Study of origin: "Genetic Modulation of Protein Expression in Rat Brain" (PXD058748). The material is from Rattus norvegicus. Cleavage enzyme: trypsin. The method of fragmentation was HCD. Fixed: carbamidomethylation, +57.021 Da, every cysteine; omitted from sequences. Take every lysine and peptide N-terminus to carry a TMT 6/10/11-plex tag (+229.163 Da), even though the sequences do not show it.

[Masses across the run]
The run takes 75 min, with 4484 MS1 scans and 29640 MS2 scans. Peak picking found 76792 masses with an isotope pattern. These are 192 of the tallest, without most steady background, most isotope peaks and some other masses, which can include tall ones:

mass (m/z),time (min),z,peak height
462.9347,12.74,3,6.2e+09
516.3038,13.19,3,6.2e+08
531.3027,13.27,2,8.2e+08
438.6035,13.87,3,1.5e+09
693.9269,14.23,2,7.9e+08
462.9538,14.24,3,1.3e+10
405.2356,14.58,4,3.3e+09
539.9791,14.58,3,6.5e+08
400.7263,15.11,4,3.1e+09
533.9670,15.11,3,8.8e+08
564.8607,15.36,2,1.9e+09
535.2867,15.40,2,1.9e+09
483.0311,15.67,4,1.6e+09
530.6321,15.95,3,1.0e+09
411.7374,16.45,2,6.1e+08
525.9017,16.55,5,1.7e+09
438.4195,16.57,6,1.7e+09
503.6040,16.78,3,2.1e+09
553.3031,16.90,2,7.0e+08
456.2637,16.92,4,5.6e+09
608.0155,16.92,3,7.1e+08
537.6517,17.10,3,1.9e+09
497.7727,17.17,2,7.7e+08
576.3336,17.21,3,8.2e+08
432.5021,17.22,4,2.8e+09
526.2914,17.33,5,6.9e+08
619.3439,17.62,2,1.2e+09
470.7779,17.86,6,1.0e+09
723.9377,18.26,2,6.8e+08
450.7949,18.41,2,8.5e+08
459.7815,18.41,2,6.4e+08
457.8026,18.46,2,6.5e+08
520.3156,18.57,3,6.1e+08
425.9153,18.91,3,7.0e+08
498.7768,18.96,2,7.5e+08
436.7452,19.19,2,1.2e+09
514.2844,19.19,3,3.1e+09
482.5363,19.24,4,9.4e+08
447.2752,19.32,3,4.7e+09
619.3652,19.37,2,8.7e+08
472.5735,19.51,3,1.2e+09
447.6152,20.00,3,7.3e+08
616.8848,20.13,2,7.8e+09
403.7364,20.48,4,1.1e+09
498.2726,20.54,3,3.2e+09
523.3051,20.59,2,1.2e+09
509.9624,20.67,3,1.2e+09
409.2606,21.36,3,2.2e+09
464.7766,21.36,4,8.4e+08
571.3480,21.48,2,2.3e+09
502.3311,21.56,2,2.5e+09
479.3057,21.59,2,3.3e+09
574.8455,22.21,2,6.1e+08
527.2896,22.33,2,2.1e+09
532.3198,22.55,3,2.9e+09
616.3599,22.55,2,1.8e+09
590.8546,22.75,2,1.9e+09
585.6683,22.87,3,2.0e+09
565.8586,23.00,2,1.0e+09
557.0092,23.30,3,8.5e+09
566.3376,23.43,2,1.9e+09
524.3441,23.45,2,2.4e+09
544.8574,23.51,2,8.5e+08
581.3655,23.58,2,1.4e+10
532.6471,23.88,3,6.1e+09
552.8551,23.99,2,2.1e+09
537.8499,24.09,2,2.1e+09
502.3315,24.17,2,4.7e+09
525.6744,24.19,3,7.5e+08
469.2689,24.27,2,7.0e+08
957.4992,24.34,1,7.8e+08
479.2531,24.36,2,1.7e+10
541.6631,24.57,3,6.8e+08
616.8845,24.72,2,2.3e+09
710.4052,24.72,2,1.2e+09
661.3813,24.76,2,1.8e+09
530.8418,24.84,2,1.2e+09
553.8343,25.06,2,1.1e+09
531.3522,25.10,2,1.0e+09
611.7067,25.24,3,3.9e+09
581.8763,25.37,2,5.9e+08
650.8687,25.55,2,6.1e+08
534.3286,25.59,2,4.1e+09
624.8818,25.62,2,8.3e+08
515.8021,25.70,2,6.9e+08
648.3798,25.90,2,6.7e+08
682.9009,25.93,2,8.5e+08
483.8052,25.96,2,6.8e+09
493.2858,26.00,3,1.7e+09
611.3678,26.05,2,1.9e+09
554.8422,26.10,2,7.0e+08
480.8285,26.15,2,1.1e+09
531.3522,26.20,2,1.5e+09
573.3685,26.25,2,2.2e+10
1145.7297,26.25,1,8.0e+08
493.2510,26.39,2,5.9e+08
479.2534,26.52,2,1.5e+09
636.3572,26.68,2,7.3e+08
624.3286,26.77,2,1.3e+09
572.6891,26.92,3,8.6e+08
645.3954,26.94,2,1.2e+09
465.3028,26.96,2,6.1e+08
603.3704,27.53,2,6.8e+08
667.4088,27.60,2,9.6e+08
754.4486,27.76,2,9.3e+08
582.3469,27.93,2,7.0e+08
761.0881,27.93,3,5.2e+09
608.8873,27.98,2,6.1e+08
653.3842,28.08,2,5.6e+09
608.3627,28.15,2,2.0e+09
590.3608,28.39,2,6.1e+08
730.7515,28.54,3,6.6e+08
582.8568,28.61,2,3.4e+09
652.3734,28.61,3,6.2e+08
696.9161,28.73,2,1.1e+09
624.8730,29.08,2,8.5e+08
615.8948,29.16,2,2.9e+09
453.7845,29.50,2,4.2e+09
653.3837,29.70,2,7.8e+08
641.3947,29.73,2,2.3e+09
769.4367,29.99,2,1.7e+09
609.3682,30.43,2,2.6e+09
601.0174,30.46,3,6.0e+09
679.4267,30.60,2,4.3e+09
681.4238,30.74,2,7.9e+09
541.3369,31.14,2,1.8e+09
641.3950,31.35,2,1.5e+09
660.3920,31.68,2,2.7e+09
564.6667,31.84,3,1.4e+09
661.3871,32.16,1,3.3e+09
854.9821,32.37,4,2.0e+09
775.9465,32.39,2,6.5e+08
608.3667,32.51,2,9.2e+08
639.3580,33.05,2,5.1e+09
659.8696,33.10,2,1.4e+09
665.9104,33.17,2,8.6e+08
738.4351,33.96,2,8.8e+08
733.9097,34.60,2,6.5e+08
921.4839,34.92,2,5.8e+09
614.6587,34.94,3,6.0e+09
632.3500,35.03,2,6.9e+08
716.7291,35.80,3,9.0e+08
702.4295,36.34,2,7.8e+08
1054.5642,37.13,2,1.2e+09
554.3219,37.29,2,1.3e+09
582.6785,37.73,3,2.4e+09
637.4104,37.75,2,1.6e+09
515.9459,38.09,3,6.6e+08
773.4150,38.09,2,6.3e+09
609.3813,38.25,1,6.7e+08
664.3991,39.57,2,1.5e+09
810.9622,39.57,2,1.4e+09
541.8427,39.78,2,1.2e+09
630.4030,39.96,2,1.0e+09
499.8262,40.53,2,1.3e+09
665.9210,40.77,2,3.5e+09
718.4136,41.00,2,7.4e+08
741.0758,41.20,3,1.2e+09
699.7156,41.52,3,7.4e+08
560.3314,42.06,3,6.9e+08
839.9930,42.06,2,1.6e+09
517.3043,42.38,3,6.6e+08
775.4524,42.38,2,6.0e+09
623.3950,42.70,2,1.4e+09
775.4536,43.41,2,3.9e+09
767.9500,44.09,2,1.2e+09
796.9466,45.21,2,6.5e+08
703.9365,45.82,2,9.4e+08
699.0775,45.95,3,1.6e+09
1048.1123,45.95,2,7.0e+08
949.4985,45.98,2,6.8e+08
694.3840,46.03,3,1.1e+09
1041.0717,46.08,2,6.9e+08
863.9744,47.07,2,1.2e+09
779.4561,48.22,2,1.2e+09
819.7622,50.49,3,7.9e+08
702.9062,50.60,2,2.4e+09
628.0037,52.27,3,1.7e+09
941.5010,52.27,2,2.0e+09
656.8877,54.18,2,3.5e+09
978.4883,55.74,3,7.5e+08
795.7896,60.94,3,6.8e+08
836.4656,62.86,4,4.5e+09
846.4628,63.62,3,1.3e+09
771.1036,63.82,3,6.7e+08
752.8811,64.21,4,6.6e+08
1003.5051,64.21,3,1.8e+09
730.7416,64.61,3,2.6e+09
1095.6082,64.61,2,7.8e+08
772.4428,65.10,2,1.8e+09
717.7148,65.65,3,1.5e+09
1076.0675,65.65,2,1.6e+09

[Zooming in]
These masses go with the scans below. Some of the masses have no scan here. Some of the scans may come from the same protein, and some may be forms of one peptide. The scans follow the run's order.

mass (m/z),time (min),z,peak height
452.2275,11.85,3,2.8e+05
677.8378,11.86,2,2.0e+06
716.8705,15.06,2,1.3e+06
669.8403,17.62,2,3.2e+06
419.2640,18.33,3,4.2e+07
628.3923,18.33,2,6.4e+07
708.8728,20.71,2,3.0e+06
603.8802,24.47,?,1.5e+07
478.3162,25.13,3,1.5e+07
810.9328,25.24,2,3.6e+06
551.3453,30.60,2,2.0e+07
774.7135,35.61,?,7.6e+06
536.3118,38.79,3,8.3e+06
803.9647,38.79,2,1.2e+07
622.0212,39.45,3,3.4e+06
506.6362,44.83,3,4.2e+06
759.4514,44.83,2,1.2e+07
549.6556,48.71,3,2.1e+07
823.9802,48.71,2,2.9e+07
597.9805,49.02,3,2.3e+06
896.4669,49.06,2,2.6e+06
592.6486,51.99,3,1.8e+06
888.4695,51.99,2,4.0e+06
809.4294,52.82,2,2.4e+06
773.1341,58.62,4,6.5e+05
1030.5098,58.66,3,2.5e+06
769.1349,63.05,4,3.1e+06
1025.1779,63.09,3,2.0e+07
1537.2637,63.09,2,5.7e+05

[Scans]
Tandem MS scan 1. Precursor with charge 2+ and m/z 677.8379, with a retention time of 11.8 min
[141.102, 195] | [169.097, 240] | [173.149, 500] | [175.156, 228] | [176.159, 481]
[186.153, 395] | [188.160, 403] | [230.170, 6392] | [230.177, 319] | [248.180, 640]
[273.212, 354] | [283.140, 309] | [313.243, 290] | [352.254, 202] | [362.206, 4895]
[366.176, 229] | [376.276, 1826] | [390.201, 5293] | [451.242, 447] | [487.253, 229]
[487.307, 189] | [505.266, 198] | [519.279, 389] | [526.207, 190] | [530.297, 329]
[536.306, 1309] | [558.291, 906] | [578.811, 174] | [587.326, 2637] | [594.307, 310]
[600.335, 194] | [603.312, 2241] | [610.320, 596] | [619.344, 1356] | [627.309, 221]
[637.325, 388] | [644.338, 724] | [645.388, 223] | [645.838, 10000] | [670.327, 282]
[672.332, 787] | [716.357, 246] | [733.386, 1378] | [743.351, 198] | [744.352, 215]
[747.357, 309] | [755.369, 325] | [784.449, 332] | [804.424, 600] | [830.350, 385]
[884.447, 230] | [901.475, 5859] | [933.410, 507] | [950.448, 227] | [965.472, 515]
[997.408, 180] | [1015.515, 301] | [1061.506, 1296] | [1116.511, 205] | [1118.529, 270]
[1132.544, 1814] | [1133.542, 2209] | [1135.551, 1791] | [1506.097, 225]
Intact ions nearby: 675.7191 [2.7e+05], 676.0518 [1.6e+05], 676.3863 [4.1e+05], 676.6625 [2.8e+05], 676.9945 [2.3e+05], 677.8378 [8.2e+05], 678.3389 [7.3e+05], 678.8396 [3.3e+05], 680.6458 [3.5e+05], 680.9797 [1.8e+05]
Best candidate: CPANM[Oxidation]CK, probability 0.99
Annotation:
* 376.28 = y1
* 536.31 = y2
* 965.47 = y6
* 390.20 = b1
* 487.25 = b2
* 558.29 = b3
* 672.33 = b4
* 519.28 = y2-NH3
* 619.34 = y3-CH4SO
* 733.39 = y4-CH4SO
* 804.42 = y5-CH4SO
* 901.48 = y6-CH4SO
* 755.37 = b5-CH4SO
* 362.21 = a1
* 530.30 = a3
* 644.34 = a4
* 645.84 = precursor-CH4SO^2+
* 283.14 = int PAN
* 230.17 = intact tag

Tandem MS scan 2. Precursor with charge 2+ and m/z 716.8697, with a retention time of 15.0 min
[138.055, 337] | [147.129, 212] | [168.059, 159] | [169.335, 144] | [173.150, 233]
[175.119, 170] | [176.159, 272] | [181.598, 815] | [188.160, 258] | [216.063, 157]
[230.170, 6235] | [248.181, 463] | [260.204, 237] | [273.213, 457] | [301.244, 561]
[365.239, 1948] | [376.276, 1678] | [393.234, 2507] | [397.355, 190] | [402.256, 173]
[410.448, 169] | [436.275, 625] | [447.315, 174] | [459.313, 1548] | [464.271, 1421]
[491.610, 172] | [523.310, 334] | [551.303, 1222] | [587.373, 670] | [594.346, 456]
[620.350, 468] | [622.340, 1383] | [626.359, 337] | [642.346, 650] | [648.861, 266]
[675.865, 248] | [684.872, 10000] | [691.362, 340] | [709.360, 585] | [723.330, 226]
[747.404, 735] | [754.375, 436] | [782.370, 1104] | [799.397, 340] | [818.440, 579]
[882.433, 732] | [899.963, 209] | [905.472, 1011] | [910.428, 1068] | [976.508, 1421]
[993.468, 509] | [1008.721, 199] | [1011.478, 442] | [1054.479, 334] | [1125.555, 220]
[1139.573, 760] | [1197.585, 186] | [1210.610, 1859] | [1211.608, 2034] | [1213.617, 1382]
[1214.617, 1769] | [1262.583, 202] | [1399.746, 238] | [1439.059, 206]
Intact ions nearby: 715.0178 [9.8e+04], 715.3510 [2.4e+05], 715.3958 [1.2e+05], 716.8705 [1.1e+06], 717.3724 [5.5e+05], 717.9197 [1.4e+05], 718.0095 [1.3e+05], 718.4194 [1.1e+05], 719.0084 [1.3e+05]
Best candidate: YASACQM[Oxidation]K, probability 0.99
Annotation:
* 376.28 = y1
* 523.31 = y2
* 882.43 = y5
* 393.23 = b1
* 464.27 = b2
* 551.30 = b3
* 622.34 = b4
* 782.37 = b5
* 910.43 = b6
* 459.31 = y2-CH4SO
* 587.37 = y3-CH4SO
* 747.40 = y4-CH4SO
* 818.44 = y5-CH4SO
* 905.47 = y6-CH4SO
* 976.51 = y7-CH4SO
* 993.47 = b7-CH4SO
* 365.24 = a1
* 436.28 = a2
* 594.35 = a4
* 754.38 = a5
* 684.87 = precursor-CH4SO^2+
* 230.17 = intact tag

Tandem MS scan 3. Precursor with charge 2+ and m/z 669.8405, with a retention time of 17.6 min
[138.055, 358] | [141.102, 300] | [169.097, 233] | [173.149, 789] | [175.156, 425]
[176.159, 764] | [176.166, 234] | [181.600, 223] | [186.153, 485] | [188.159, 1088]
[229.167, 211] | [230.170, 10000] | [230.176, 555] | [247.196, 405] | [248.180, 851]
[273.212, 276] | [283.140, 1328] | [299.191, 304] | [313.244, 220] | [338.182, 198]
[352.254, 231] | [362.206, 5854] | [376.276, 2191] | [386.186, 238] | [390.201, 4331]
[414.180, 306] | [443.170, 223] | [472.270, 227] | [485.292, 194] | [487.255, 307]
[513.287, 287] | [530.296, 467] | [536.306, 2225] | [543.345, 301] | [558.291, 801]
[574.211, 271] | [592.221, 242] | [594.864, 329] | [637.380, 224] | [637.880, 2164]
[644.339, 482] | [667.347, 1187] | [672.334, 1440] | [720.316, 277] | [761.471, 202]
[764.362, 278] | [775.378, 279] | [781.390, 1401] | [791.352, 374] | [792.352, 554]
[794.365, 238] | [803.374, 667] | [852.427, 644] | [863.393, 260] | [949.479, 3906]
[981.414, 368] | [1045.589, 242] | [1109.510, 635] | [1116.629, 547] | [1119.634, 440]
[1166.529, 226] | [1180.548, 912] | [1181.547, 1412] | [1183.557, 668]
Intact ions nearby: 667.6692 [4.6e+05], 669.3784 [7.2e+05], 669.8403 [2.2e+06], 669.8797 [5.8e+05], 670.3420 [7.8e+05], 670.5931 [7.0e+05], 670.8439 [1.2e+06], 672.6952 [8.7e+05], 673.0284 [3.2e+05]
Compared with scan 1, the neutral mass is about 15.99 Da lighter. The peaks in common include scan 1's b1, b2, b3, b4, y1 and y2. Moved by the same mass: that scan's y6 to 949.48.
Best candidate: CPANMCK, probability 0.99
Annotation:
* 376.28 = y1
* 536.31 = y2
* 667.35 = y3
* 781.39 = y4
* 852.43 = y5
* 949.48 = y6
* 390.20 = b1
* 487.26 = b2
* 558.29 = b3
* 672.33 = b4
* 803.37 = b5
* 764.36 = y4-NH3
* 362.21 = a1
* 530.30 = a3
* 644.34 = a4
* 775.38 = a5
* 141.10 = int PA-CO
* 169.10 = int PA
* 283.14 = int PAN
* 414.18 = int PANM
* 574.21 = int PANMC
* 230.17 = intact tag

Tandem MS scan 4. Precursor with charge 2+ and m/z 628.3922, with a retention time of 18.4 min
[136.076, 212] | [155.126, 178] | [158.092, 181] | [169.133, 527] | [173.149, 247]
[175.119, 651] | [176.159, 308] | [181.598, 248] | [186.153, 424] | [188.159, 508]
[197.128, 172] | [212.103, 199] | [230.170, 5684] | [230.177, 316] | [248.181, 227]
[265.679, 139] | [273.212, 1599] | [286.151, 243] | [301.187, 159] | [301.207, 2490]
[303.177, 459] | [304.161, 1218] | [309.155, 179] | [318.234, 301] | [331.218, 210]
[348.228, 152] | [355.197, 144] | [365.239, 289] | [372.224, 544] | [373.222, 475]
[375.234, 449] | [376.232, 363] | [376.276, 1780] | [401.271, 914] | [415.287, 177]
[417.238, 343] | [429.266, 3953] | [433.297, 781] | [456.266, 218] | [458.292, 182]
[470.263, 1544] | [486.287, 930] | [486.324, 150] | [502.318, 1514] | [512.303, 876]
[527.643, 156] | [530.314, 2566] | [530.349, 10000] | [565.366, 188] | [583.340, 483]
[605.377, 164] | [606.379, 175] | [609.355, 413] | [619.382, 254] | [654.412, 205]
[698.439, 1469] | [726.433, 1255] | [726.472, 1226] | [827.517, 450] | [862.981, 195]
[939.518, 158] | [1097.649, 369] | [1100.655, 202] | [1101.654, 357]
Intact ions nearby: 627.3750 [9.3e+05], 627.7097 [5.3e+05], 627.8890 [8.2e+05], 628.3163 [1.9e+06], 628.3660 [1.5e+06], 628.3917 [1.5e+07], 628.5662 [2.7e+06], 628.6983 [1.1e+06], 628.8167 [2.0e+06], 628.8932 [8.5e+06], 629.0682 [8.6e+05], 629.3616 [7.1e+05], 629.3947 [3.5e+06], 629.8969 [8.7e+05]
Best candidate: AQTPVPGK, probability 0.98
Annotation:
* 376.28 = y1
* 433.30 = y2
* 530.35 = y3
* 726.47 = y5
* 827.52 = y6
* 301.21 = b1
* 429.27 = b2
* 530.31 = b3
* 726.43 = b5
* 415.29 = y2-H2O
* 512.30 = b3-H2O
* 609.36 = b4-H2O
* 273.21 = a1
* 401.27 = a2
* 502.32 = a3
* 698.44 = a5
* 619.38 = precursor-H2O^2+
* 169.13 = int PV-CO
* 197.13 = int PV
* 230.17 = intact tag

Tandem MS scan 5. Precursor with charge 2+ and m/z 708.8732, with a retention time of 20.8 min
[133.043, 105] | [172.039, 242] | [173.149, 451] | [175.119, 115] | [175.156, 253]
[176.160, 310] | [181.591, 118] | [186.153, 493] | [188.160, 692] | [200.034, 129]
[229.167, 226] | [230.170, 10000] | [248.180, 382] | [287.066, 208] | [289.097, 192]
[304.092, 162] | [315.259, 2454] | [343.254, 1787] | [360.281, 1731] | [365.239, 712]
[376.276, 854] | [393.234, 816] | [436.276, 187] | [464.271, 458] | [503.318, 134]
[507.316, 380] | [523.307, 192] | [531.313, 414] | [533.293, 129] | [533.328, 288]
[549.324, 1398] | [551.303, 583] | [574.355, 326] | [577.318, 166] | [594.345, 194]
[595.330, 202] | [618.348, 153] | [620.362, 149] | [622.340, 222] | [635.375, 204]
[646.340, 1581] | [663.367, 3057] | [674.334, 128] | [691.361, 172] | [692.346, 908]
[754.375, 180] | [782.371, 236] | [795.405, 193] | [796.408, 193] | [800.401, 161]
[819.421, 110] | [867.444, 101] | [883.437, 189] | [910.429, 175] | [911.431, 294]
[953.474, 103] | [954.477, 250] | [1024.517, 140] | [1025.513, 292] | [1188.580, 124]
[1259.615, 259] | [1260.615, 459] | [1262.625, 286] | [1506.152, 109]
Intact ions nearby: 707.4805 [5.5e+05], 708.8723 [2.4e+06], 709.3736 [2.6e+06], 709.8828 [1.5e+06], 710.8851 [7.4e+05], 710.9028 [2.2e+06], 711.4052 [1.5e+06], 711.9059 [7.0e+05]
Against scan 2, the neutral mass is about 15.99 Da lighter. Recurring here: that scan's b1, b2, b3, b4, b5, b6 and y1. Shifted by that mass: that scan's y2 to 507.32.
Best candidate: YASACQMK, probability 0.99
Annotation:
* 376.28 = y1
* 507.32 = y2
* 635.38 = y3
* 795.41 = y4
* 953.47 = y6
* 1024.52 = y7
* 393.23 = b1
* 464.27 = b2
* 551.30 = b3
* 622.34 = b4
* 782.37 = b5
* 910.43 = b6
* 618.35 = y3-NH3
* 533.29 = b3-H2O
* 365.24 = a1
* 436.28 = a2
* 523.31 = a3
* 594.35 = a4
* 754.38 = a5
* 133.04 = imm(C(cam))
* 230.17 = intact tag
* 796.41 = y4 iso1

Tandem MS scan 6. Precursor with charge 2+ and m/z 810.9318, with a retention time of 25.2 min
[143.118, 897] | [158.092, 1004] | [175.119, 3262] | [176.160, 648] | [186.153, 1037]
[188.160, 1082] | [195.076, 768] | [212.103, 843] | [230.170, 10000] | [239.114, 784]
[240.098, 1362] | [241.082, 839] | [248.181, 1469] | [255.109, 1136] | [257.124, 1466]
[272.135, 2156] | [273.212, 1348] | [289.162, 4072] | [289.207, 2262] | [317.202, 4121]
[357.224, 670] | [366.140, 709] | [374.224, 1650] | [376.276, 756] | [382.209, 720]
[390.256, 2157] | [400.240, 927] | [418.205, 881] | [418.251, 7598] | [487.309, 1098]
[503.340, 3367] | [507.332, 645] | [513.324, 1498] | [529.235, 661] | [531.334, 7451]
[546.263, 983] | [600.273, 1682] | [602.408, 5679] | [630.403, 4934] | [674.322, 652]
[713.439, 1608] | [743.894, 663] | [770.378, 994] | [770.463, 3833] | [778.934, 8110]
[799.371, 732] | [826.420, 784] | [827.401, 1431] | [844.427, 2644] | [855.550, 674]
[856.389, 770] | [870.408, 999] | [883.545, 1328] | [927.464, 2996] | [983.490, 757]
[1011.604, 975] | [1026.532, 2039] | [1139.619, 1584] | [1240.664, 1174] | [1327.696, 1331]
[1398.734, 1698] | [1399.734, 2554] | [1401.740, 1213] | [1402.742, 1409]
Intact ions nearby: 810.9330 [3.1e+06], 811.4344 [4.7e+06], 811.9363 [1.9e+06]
Best candidate: STLVM[Oxidation]GIQQENR, probability 0.99
Annotation:
* 175.12 = y1
* 289.16 = y2
* 418.21 = y3
* 546.26 = y4
* 674.32 = y5
* 844.43 = y7
* 317.20 = b1
* 418.25 = b2
* 531.33 = b3
* 630.40 = b4
* 158.09 = y1-NH3
* 272.14 = y2-NH3
* 529.24 = y4-NH3
* 770.38 = y6-NH3
* 826.42 = y7-H2O
* 827.40 = y7-NH3
* 927.46 = y8-CH4SO
* 1026.53 = y9-CH4SO
* 1139.62 = y10-CH4SO
* 1240.66 = y11-CH4SO
* 400.24 = b2-H2O
* 513.32 = b3-H2O
* 713.44 = b5-CH4SO
* 770.46 = b6-CH4SO
* 883.55 = b7-CH4SO
* 1011.60 = b8-CH4SO
* 289.21 = a1
* 390.26 = a2
* 503.34 = a3
* 602.41 = a4
* 778.93 = precursor-CH4SO^2+
* 257.12 = int QQ
* 230.17 = intact tag

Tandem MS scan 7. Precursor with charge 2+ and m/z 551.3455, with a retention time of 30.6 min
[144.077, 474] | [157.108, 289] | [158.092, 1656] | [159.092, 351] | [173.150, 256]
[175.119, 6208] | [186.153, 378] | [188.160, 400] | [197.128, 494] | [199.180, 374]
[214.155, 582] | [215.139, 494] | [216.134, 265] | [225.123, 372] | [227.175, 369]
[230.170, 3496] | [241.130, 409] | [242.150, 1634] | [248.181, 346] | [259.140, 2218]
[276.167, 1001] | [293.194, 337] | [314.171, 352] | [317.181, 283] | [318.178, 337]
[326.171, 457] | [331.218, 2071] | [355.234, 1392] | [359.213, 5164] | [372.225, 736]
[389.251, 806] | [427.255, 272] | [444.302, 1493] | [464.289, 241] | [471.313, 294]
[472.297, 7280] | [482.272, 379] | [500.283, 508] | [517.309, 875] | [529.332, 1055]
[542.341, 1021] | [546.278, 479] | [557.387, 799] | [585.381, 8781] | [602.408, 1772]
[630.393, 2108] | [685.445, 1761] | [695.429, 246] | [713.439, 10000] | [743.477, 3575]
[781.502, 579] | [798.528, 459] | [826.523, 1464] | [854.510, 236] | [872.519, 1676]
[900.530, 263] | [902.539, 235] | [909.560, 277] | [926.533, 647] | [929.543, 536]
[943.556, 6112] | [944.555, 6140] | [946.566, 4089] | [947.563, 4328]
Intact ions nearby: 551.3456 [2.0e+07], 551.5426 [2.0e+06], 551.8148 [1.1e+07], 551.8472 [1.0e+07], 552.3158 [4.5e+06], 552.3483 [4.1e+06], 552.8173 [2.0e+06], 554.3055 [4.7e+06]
Best candidate: EILQITR, probability 0.60; alternatively EILQLTR, probability 0.35
The I/L forms fit the peaks equally well.
Annotation, assuming the first:
* 175.12 = y1
* 276.17 = y2
* 389.25 = y3
* 517.31 = y4
* 630.39 = y5
* 743.48 = y6
* 359.21 = b1
* 472.30 = b2
* 585.38 = b3
* 713.44 = b4
* 826.52 = b5
* 157.11 = y1-H2O
* 158.09 = y1-NH3
* 259.14 = y2-NH3
* 372.23 = y3-NH3
* 500.28 = y4-NH3
* 695.43 = b4-H2O
* 909.56 = b6-H2O
* 331.22 = a1
* 444.30 = a2
* 557.39 = a3
* 685.45 = a4
* 798.53 = a5
* 542.34 = precursor-H2O^2+
* 197.13 = int IT-H2O
* 199.18 = int IL-CO
* 214.16 = int LQ-CO
* 215.14 = int IT
* 227.18 = int IL
* 242.15 = int LQ
* 355.23 = int ILQ
* 230.17 = intact tag

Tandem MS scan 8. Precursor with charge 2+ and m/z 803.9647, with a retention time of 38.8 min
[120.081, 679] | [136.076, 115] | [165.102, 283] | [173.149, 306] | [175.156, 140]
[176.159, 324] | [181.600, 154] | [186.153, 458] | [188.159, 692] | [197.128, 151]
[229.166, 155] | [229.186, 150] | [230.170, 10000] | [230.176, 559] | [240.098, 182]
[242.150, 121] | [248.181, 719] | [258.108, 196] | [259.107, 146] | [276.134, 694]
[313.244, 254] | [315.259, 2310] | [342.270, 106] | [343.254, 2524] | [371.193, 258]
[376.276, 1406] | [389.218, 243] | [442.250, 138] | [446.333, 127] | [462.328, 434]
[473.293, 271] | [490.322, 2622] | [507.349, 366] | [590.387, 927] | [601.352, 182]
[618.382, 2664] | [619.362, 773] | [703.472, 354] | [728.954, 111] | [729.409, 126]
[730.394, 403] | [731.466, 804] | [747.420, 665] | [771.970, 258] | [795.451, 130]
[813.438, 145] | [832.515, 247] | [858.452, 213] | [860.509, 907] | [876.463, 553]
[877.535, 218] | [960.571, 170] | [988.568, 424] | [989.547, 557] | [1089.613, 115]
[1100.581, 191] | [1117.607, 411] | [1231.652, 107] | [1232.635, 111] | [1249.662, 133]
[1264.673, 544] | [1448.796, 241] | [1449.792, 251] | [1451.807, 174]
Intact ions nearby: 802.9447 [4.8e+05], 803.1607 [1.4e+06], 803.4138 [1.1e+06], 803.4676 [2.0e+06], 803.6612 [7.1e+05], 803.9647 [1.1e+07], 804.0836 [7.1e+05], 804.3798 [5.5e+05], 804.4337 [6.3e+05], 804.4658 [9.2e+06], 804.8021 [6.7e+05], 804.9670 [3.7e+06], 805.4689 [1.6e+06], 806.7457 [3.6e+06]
Best candidate: IFQLEQENK, probability 0.99
Annotation:
* 376.28 = y1
* 619.36 = y3
* 747.42 = y4
* 876.46 = y5
* 989.55 = y6
* 1264.67 = y8
* 343.25 = b1
* 490.32 = b2
* 618.38 = b3
* 731.47 = b4
* 860.51 = b5
* 988.57 = b6
* 1117.61 = b7
* 1231.65 = b8
* 473.29 = y2-NH3
* 729.41 = y4-H2O
* 730.39 = y4-NH3
* 858.45 = y5-H2O
* 601.35 = b3-NH3
* 1100.58 = b7-NH3
* 315.26 = a1
* 462.33 = a2
* 590.39 = a3
* 703.47 = a4
* 832.52 = a5
* 960.57 = a6
* 1089.61 = a7
* 795.45 = precursor-NH3^2+
* 240.10 = int EQ-H2O
* 242.15 = int QL
* 258.11 = int EQ
* 276.13 = int FQ
* 371.19 = int QLE
* 389.22 = int FQL
* 120.08 = imm(F)
* 230.17 = intact tag

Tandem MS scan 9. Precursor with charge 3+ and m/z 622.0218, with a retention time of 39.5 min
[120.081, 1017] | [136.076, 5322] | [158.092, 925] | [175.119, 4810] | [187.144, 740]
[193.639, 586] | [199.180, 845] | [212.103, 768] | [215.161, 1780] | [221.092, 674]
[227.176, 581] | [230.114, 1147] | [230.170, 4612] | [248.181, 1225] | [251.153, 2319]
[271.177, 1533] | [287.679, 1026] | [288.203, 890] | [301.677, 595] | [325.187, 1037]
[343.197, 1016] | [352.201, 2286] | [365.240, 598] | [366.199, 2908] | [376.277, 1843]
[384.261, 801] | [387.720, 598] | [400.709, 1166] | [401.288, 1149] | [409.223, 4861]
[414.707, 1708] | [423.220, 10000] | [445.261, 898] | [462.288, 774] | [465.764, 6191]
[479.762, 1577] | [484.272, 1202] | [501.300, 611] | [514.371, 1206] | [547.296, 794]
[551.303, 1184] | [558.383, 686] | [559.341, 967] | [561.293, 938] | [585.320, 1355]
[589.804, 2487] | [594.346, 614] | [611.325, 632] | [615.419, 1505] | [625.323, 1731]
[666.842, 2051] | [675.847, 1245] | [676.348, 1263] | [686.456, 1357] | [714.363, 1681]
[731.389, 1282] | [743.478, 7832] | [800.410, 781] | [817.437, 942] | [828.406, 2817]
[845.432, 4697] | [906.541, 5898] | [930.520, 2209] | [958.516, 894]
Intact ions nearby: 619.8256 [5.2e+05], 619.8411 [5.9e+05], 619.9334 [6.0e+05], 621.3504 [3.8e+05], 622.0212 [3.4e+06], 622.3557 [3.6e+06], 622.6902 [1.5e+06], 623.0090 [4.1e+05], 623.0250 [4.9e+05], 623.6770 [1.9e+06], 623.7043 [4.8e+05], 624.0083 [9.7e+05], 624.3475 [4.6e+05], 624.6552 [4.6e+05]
Best candidate: RDTENIYGATLLLR, probability 0.99
Annotation:
* 175.12 = y1
* 288.20 = y2
* 401.29 = y3
* 514.37 = y4
* 615.42 = y5
* 686.46 = y6
* 743.48 = y7
* 906.54 = y8
* 193.64 = b1^2+
* 501.30 = b2
* 251.15 = b2^2+
* 301.68 = b3^2+
* 731.39 = b4
* 366.20 = b4^2+
* 845.43 = b5
* 423.22 = b5^2+
* 958.52 = b6
* 479.76 = b6^2+
* 561.29 = b7^2+
* 589.80 = b8^2+
* 625.32 = b9^2+
* 675.85 = b10^2+
* 158.09 = y1-NH3
* 271.18 = y2-NH3
* 384.26 = y3-NH3
* 445.26 = y8-NH3^2+
* 484.27 = b2-NH3
* 585.32 = b3-NH3
* 714.36 = b4-NH3
* 828.41 = b5-NH3
* 414.71 = b5-NH3^2+
* 666.84 = b10-H2O^2+
* 817.44 = a5
* 930.52 = a6
* 199.18 = int LL-CO
* 212.10 = int GAT-H2O
* 221.09 = int YG
* 227.18 = int LL
* 230.11 = int GAT
* 343.20 = int GATL
* 136.08 = imm(Y)
* 230.17 = intact tag
* 676.35 = b10^2+ iso1

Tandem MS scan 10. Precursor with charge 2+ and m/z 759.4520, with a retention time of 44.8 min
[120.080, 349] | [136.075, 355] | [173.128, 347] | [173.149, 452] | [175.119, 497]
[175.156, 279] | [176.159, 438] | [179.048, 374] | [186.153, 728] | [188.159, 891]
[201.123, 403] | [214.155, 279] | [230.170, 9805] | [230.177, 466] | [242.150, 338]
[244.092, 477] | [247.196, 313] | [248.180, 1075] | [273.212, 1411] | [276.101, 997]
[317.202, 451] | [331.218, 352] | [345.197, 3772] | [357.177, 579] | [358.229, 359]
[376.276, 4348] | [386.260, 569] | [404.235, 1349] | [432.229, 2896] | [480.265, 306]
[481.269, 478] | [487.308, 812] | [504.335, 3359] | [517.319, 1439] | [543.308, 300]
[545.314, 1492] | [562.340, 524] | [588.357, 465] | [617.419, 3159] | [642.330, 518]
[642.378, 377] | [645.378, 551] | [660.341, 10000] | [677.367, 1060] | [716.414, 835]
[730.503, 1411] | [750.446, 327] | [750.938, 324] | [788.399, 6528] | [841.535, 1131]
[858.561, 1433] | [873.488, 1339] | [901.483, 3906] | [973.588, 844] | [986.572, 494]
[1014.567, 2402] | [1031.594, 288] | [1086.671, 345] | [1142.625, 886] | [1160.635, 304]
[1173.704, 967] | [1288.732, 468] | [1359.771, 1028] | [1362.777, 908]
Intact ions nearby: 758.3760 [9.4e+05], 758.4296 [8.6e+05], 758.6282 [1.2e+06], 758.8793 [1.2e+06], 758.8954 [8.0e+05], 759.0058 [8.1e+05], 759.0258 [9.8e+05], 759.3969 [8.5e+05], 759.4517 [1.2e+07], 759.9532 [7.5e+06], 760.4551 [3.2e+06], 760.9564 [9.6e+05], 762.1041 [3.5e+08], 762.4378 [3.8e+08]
Best candidate: DSLDQLLQK, probability 0.99
Annotation:
* 376.28 = y1
* 504.34 = y2
* 617.42 = y3
* 730.50 = y4
* 858.56 = y5
* 973.59 = y6
* 1086.67 = y7
* 1173.70 = y8
* 345.20 = b1
* 432.23 = b2
* 545.31 = b3
* 660.34 = b4
* 788.40 = b5
* 901.48 = b6
* 1014.57 = b7
* 1142.63 = b8
* 487.31 = y2-NH3
* 841.54 = y5-NH3
* 642.33 = b4-H2O
* 317.20 = a1
* 404.24 = a2
* 517.32 = a3
* 873.49 = a6
* 986.57 = a7
* 750.45 = precursor-H2O^2+
* 750.94 = precursor-NH3^2+
* 173.13 = int SL-CO
* 201.12 = int SL
* 214.16 = int QL-CO
* 242.15 = int QL
* 244.09 = int DQ
* 357.18 = int LDQ
* 230.17 = intact tag

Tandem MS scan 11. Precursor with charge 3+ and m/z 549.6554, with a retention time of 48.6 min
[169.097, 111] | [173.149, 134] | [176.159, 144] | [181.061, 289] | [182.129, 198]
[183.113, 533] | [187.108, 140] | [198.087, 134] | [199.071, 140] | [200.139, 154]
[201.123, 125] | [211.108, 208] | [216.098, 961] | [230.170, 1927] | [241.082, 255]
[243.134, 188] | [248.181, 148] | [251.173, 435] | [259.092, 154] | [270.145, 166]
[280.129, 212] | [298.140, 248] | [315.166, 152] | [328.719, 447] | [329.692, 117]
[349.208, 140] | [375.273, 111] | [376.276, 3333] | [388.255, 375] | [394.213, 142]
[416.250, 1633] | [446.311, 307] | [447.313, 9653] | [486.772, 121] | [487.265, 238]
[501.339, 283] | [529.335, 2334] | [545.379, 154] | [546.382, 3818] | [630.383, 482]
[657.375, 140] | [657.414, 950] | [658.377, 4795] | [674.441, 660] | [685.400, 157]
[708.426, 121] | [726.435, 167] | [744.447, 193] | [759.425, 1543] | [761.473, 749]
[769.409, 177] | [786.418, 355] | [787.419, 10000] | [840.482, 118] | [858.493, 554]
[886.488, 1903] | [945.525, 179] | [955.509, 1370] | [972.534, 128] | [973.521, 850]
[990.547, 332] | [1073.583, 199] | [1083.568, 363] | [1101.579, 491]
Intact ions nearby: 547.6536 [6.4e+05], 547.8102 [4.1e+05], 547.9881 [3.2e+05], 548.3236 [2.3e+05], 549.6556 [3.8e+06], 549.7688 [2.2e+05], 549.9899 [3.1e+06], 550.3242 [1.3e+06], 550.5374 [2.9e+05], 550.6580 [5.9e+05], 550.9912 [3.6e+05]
Best candidate: WLEEVSQVAK, probability 0.99
Annotation:
* 376.28 = y1
* 447.31 = y2
* 546.38 = y3
* 674.44 = y4
* 761.47 = y5
* 416.25 = b1
* 529.34 = b2
* 658.38 = b3
* 787.42 = b4
* 886.49 = b5
* 973.52 = b6
* 1101.58 = b7
* 657.41 = y4-NH3
* 744.45 = y5-NH3
* 769.41 = b4-H2O
* 955.51 = b6-H2O
* 1083.57 = b7-H2O
* 388.26 = a1
* 501.34 = a2
* 630.38 = a3
* 759.43 = a4
* 858.49 = a5
* 945.53 = a6
* 1073.58 = a7
* 169.10 = int VS-H2O
* 187.11 = int VS
* 198.09 = int SQ-H2O
* 216.10 = int SQ
* 241.08 = int EE-H2O
* 243.13 = int LE
* 259.09 = int EE
* 315.17 = int VSQ
* 230.17 = intact tag

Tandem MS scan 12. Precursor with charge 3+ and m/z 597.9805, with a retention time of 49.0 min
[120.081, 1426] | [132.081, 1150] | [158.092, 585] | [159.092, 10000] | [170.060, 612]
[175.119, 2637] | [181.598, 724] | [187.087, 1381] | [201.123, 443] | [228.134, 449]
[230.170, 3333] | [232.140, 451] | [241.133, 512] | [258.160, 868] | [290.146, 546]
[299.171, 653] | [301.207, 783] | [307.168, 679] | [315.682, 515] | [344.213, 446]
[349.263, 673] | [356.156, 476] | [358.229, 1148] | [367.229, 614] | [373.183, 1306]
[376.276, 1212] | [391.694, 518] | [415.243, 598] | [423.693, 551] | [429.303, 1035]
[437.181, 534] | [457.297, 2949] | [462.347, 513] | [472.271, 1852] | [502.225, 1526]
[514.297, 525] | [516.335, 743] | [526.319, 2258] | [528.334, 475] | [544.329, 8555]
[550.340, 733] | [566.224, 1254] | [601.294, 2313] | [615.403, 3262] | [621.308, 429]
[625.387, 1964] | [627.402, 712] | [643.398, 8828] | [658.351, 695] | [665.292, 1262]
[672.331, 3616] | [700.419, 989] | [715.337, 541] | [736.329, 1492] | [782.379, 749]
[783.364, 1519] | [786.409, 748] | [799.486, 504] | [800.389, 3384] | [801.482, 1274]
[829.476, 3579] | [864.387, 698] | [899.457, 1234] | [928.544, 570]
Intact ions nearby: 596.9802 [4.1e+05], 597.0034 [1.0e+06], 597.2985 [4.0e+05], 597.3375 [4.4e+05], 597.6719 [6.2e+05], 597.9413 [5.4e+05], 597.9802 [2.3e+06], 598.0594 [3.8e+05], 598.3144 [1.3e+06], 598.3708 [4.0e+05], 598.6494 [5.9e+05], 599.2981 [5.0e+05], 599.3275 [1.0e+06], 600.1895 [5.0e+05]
Best candidate: AGVSVWVQAVEM[Oxidation]DR, probability 0.99
Annotation:
* 175.12 = y1
* 290.15 = y2
* 437.18 = y3
* 566.22 = y4
* 665.29 = y5
* 736.33 = y6
* 864.39 = y7
* 301.21 = b1
* 358.23 = b2
* 457.30 = b3
* 544.33 = b4
* 643.40 = b5
* 829.48 = b6
* 928.54 = b7
* 158.09 = y1-NH3
* 373.18 = y3-CH4SO
* 502.23 = y4-CH4SO
* 601.29 = y5-CH4SO
* 672.33 = y6-CH4SO
* 800.39 = y7-CH4SO
* 423.69 = y7-H2O^2+
* 899.46 = y8-CH4SO
* 526.32 = b4-H2O
* 625.39 = b5-H2O
* 429.30 = a3
* 516.34 = a4
* 615.40 = a5
* 801.48 = a6
* 228.13 = int VQ
* 299.17 = int VQA
* 159.09 = imm(W)
* 230.17 = intact tag

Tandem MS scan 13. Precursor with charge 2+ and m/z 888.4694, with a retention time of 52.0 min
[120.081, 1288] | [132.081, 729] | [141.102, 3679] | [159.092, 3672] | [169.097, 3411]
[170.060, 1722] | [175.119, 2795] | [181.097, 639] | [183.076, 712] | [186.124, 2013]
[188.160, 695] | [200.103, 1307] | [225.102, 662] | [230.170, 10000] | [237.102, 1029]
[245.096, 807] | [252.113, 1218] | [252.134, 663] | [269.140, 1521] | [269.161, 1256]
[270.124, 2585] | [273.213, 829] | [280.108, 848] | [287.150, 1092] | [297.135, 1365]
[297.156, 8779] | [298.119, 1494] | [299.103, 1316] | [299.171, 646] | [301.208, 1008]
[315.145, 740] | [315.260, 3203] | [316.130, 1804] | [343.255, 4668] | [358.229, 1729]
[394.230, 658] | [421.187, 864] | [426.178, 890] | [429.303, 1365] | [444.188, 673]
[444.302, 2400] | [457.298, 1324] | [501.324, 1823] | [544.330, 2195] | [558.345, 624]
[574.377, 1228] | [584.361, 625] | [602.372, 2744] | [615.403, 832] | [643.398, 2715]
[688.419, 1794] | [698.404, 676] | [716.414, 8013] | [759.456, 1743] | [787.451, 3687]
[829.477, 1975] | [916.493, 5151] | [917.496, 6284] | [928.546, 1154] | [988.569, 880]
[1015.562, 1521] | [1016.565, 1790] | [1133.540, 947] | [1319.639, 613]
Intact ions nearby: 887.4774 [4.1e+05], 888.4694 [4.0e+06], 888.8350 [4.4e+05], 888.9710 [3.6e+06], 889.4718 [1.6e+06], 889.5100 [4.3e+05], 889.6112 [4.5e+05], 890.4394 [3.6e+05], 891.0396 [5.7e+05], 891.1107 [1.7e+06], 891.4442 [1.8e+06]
Compared with scan 12, this peptide measures about 16.00 Da lighter. The peaks in common include scan 12's b1, b2, b3, b4, b5, b6, b7 and y1. Shifted by that mass: scan 12's y3 to 421.19.
Best candidate: AGVSVWVQAVEMDR, probability 0.99
Annotation:
* 175.12 = y1
* 421.19 = y3
* 1133.54 = y9
* 1319.64 = y11
* 301.21 = b1
* 358.23 = b2
* 457.30 = b3
* 544.33 = b4
* 643.40 = b5
* 829.48 = b6
* 928.55 = b7
* 273.21 = a1
* 429.30 = a3
* 615.40 = a5
* 159.09 = imm(W)
* 230.17 = intact tag

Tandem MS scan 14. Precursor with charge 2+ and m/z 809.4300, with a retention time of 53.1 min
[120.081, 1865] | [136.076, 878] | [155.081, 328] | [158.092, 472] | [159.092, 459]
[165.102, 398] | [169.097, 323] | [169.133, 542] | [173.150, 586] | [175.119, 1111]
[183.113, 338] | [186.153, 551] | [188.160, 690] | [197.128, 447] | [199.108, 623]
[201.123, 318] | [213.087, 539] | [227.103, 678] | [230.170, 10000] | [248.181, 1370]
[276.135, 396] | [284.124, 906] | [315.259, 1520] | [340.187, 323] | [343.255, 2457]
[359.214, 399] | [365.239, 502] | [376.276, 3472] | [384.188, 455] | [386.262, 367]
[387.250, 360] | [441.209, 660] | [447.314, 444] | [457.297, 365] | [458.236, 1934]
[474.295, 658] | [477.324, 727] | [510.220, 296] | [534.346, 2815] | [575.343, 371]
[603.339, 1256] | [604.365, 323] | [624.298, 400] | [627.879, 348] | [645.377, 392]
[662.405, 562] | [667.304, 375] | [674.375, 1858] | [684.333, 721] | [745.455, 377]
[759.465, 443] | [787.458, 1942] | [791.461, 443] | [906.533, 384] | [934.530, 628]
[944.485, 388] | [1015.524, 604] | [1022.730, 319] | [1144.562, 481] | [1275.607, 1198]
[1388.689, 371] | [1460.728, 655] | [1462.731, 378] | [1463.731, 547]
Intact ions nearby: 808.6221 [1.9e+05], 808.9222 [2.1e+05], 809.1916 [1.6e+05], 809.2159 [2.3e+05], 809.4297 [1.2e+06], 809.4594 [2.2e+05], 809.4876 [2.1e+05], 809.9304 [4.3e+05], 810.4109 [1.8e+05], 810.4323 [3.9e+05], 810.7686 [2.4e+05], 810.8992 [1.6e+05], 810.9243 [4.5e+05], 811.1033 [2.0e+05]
Best candidate: LMEALFPEGPER, probability 0.99
Annotation:
* 175.12 = y1
* 458.24 = y4
* 684.33 = y6
* 944.49 = y8
* 1015.52 = y9
* 1144.56 = y10
* 1275.61 = y11
* 343.26 = b1
* 474.30 = b2
* 603.34 = b3
* 674.38 = b4
* 787.46 = b5
* 934.53 = b6
* 158.09 = y1-NH3
* 384.19 = y3-NH3
* 441.21 = y4-NH3
* 667.30 = y6-NH3
* 315.26 = a1
* 575.34 = a3
* 759.47 = a5
* 906.53 = a6
* 284.12 = int PEG
* 510.22 = int PEGPE
* 120.08 = imm(F)
* 230.17 = intact tag

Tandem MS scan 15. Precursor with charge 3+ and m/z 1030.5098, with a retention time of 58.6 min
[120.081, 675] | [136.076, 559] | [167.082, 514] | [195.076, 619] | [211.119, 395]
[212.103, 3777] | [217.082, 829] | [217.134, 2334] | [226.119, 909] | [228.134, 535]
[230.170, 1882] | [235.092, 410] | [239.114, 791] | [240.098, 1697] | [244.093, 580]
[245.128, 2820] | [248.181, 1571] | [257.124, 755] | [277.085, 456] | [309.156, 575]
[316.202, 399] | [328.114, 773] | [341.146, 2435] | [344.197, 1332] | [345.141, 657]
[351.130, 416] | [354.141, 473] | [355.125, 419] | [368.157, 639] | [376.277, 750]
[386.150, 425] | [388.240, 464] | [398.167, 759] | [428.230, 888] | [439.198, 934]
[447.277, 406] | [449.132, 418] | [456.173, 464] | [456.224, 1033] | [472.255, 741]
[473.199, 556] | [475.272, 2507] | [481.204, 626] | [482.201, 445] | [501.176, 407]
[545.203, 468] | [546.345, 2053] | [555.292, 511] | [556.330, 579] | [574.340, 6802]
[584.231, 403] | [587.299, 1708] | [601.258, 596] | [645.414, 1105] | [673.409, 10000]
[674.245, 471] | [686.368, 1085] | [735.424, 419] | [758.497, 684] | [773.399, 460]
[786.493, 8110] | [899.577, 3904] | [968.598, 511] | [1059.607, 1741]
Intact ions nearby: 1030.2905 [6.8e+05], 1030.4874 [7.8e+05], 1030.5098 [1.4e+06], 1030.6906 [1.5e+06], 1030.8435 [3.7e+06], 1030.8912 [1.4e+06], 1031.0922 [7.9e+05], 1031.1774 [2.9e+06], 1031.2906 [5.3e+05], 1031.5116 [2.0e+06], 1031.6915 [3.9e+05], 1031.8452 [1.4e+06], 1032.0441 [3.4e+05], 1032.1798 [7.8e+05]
Best candidate: GTSVVLICPQDGM[Oxidation]EAIPNPFVQQQDT, probability 0.90
Annotation:
* 235.09 = y2
* 388.24 = b2
* 475.27 = b3
* 574.34 = b4
* 673.41 = b5
* 786.49 = b6
* 899.58 = b7
* 1059.61 = b8
* 217.08 = y2-H2O
* 345.14 = y3-H2O
* 473.20 = y4-H2O
* 601.26 = y5-H2O
* 556.33 = b4-H2O
* 447.28 = a3
* 546.35 = a4
* 645.41 = a5
* 758.50 = a6
* 212.10 = int PN
* 217.13 = int PF-CO
* 226.12 = int PQ
* 228.13 = int VQ
* 244.09 = int QD
* 245.13 = int PF
* 257.12 = int QQ
* 277.09 = int M[Oxidation]E
* 309.16 = int PNP
* 341.15 = int PQD
* 344.20 = int PFV
* 386.15 = int CPQ
* 398.17 = int PQDG
* 449.13 = int DGM[Oxidation]E
* 456.22 = int PNPF
* 472.26 = int PFVQ
* 501.18 = int CPQD
* 545.20 = int PQDGM[Oxidation]
* 555.29 = int PNPFV
* 674.25 = int PQDGM[Oxidation]E
* 120.08 = imm(F)
* 230.17 = intact tag

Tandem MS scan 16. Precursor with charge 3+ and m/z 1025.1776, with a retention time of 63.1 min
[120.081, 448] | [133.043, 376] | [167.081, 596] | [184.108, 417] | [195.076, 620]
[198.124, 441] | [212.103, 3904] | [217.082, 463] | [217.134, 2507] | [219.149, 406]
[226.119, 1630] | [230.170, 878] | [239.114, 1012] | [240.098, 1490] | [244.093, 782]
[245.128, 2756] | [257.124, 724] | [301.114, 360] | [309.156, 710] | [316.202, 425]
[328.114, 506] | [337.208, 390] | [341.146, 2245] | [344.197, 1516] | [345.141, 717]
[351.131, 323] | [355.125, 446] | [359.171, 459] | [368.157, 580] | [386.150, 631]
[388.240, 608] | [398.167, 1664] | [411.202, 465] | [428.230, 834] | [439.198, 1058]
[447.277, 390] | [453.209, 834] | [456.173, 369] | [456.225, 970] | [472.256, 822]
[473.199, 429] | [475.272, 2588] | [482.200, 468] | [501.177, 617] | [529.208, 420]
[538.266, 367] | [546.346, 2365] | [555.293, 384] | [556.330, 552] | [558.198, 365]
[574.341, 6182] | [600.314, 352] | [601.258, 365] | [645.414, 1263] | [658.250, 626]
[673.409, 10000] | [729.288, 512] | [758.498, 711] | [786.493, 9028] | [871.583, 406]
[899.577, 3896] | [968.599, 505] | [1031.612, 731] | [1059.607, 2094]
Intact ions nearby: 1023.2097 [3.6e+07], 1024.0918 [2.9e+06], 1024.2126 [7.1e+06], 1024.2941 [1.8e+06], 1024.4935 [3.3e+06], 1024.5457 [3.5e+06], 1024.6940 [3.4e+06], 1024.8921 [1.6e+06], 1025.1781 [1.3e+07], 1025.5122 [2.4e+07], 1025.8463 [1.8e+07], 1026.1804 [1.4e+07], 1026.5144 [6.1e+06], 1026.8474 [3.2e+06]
Against scan 15, this peptide measures about 16.00 Da lighter. Recurring here: that scan's b2, b3, b4, b5, b6, b7 and b8.
Best candidate: GTSVVLICPQDGMEAIPNPFVQQQDT, probability 0.90
Annotation:
* 388.24 = b2
* 475.27 = b3
* 574.34 = b4
* 673.41 = b5
* 786.49 = b6
* 899.58 = b7
* 1059.61 = b8
* 217.08 = y2-H2O
* 345.14 = y3-H2O
* 473.20 = y4-H2O
* 601.26 = y5-H2O
* 556.33 = b4-H2O
* 447.28 = a3
* 546.35 = a4
* 645.41 = a5
* 758.50 = a6
* 871.58 = a7
* 1031.61 = a8
* 184.11 = int PN-CO
* 198.12 = int PQ-CO
* 212.10 = int PN
* 217.13 = int PF-CO
* 226.12 = int PQ
* 244.09 = int QD
* 245.13 = int PF
* 257.12 = int QQ
* 301.11 = int QDG
* 309.16 = int PNP
* 341.15 = int PQD
* 344.20 = int PFV
* 359.17 = int NPF
* 386.15 = int CPQ
* 398.17 = int PQDG
* 456.23 = int PNPF
* 472.26 = int PFVQ
* 501.18 = int CPQD
* 529.21 = int PQDGM
* 555.29 = int PNPFV
* 600.31 = int PFVQQ
* 658.25 = int PQDGME
* 120.08 = imm(F)
* 133.04 = imm(C(cam))
* 230.17 = intact tag

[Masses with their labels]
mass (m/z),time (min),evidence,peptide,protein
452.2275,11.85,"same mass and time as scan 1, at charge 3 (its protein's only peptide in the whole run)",CPANM[Oxidation]CK,Phospho1 (rests on one peptide)
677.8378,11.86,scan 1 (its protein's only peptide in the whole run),CPANM[Oxidation]CK,Phospho1 (rests on one peptide)
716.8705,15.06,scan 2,YASACQM[Oxidation]K,Igf2r
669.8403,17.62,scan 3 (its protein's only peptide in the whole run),CPANMCK,Phospho1 (rests on one peptide)
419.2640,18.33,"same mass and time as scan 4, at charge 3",AQTPVPGK,Arhgef2
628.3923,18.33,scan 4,AQTPVPGK,Arhgef2
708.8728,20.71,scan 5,YASACQMK,Igf2r
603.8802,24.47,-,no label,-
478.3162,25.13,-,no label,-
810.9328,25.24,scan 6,STLVM[Oxidation]GIQQENR,Fgfr1op2
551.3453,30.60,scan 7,EILQITR (I or L uncertain),Fgfr1op2 (or a close relative)
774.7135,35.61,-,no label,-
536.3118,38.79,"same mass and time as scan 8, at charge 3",IFQLEQENK,Fgfr1op2
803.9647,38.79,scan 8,IFQLEQENK,Fgfr1op2
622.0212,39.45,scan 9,RDTENIYGATLLLR,Zzef1
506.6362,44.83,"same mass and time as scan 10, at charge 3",DSLDQLLQK,Zzef1
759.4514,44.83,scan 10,DSLDQLLQK,Zzef1
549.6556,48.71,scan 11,WLEEVSQVAK,Numbl
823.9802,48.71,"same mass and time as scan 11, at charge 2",WLEEVSQVAK,Numbl
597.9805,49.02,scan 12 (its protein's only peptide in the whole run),AGVSVWVQAVEM[Oxidation]DR,Stard10 (rests on one peptide)
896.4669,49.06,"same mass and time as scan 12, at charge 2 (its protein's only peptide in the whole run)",AGVSVWVQAVEM[Oxidation]DR,Stard10 (rests on one peptide)
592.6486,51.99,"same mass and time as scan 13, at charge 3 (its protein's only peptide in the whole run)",AGVSVWVQAVEMDR,Stard10 (rests on one peptide)
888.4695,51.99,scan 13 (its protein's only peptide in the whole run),AGVSVWVQAVEMDR,Stard10 (rests on one peptide)
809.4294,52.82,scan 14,LMEALFPEGPER,Arhgef2
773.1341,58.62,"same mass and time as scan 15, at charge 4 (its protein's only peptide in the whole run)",GTSVVLICPQDGM[Oxidation]EAIPNPFVQQQDT,Lsm7 (rests on one peptide)
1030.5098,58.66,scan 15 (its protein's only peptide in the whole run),GTSVVLICPQDGM[Oxidation]EAIPNPFVQQQDT,Lsm7 (rests on one peptide)
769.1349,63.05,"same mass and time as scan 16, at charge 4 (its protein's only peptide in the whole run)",GTSVVLICPQDGMEAIPNPFVQQQDT,Lsm7 (rests on one peptide)
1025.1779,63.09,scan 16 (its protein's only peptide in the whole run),GTSVVLICPQDGMEAIPNPFVQQQDT,Lsm7 (rests on one peptide)
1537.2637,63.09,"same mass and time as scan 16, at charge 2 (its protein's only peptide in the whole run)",GTSVVLICPQDGMEAIPNPFVQQQDT,Lsm7 (rests on one peptide)

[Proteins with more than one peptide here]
- Scans 4 and 14: 2 peptides of Rho guanine nucleotide exchange factor 2 (Arhgef2, Q5FVC2). These scans cover residues 454-461 and 761-772 of its 985 residues.
- Scans 6, 7 and 8: 3 peptides of FGFR1 oncogene partner 2 homolog (Fgfr1op2, Q6TA25). These scans cover residues 63-74, 204-212 and 216-222 of its 253 residues. 1 of the peptides could also come from a close relative.
- Scans 9 and 10: 2 peptides of Zinc finger ZZ-type and EF-hand domain containing 1 (Zzef1, D3ZG78). These scans cover residues 221-229 and 721-734 of its 2965 residues.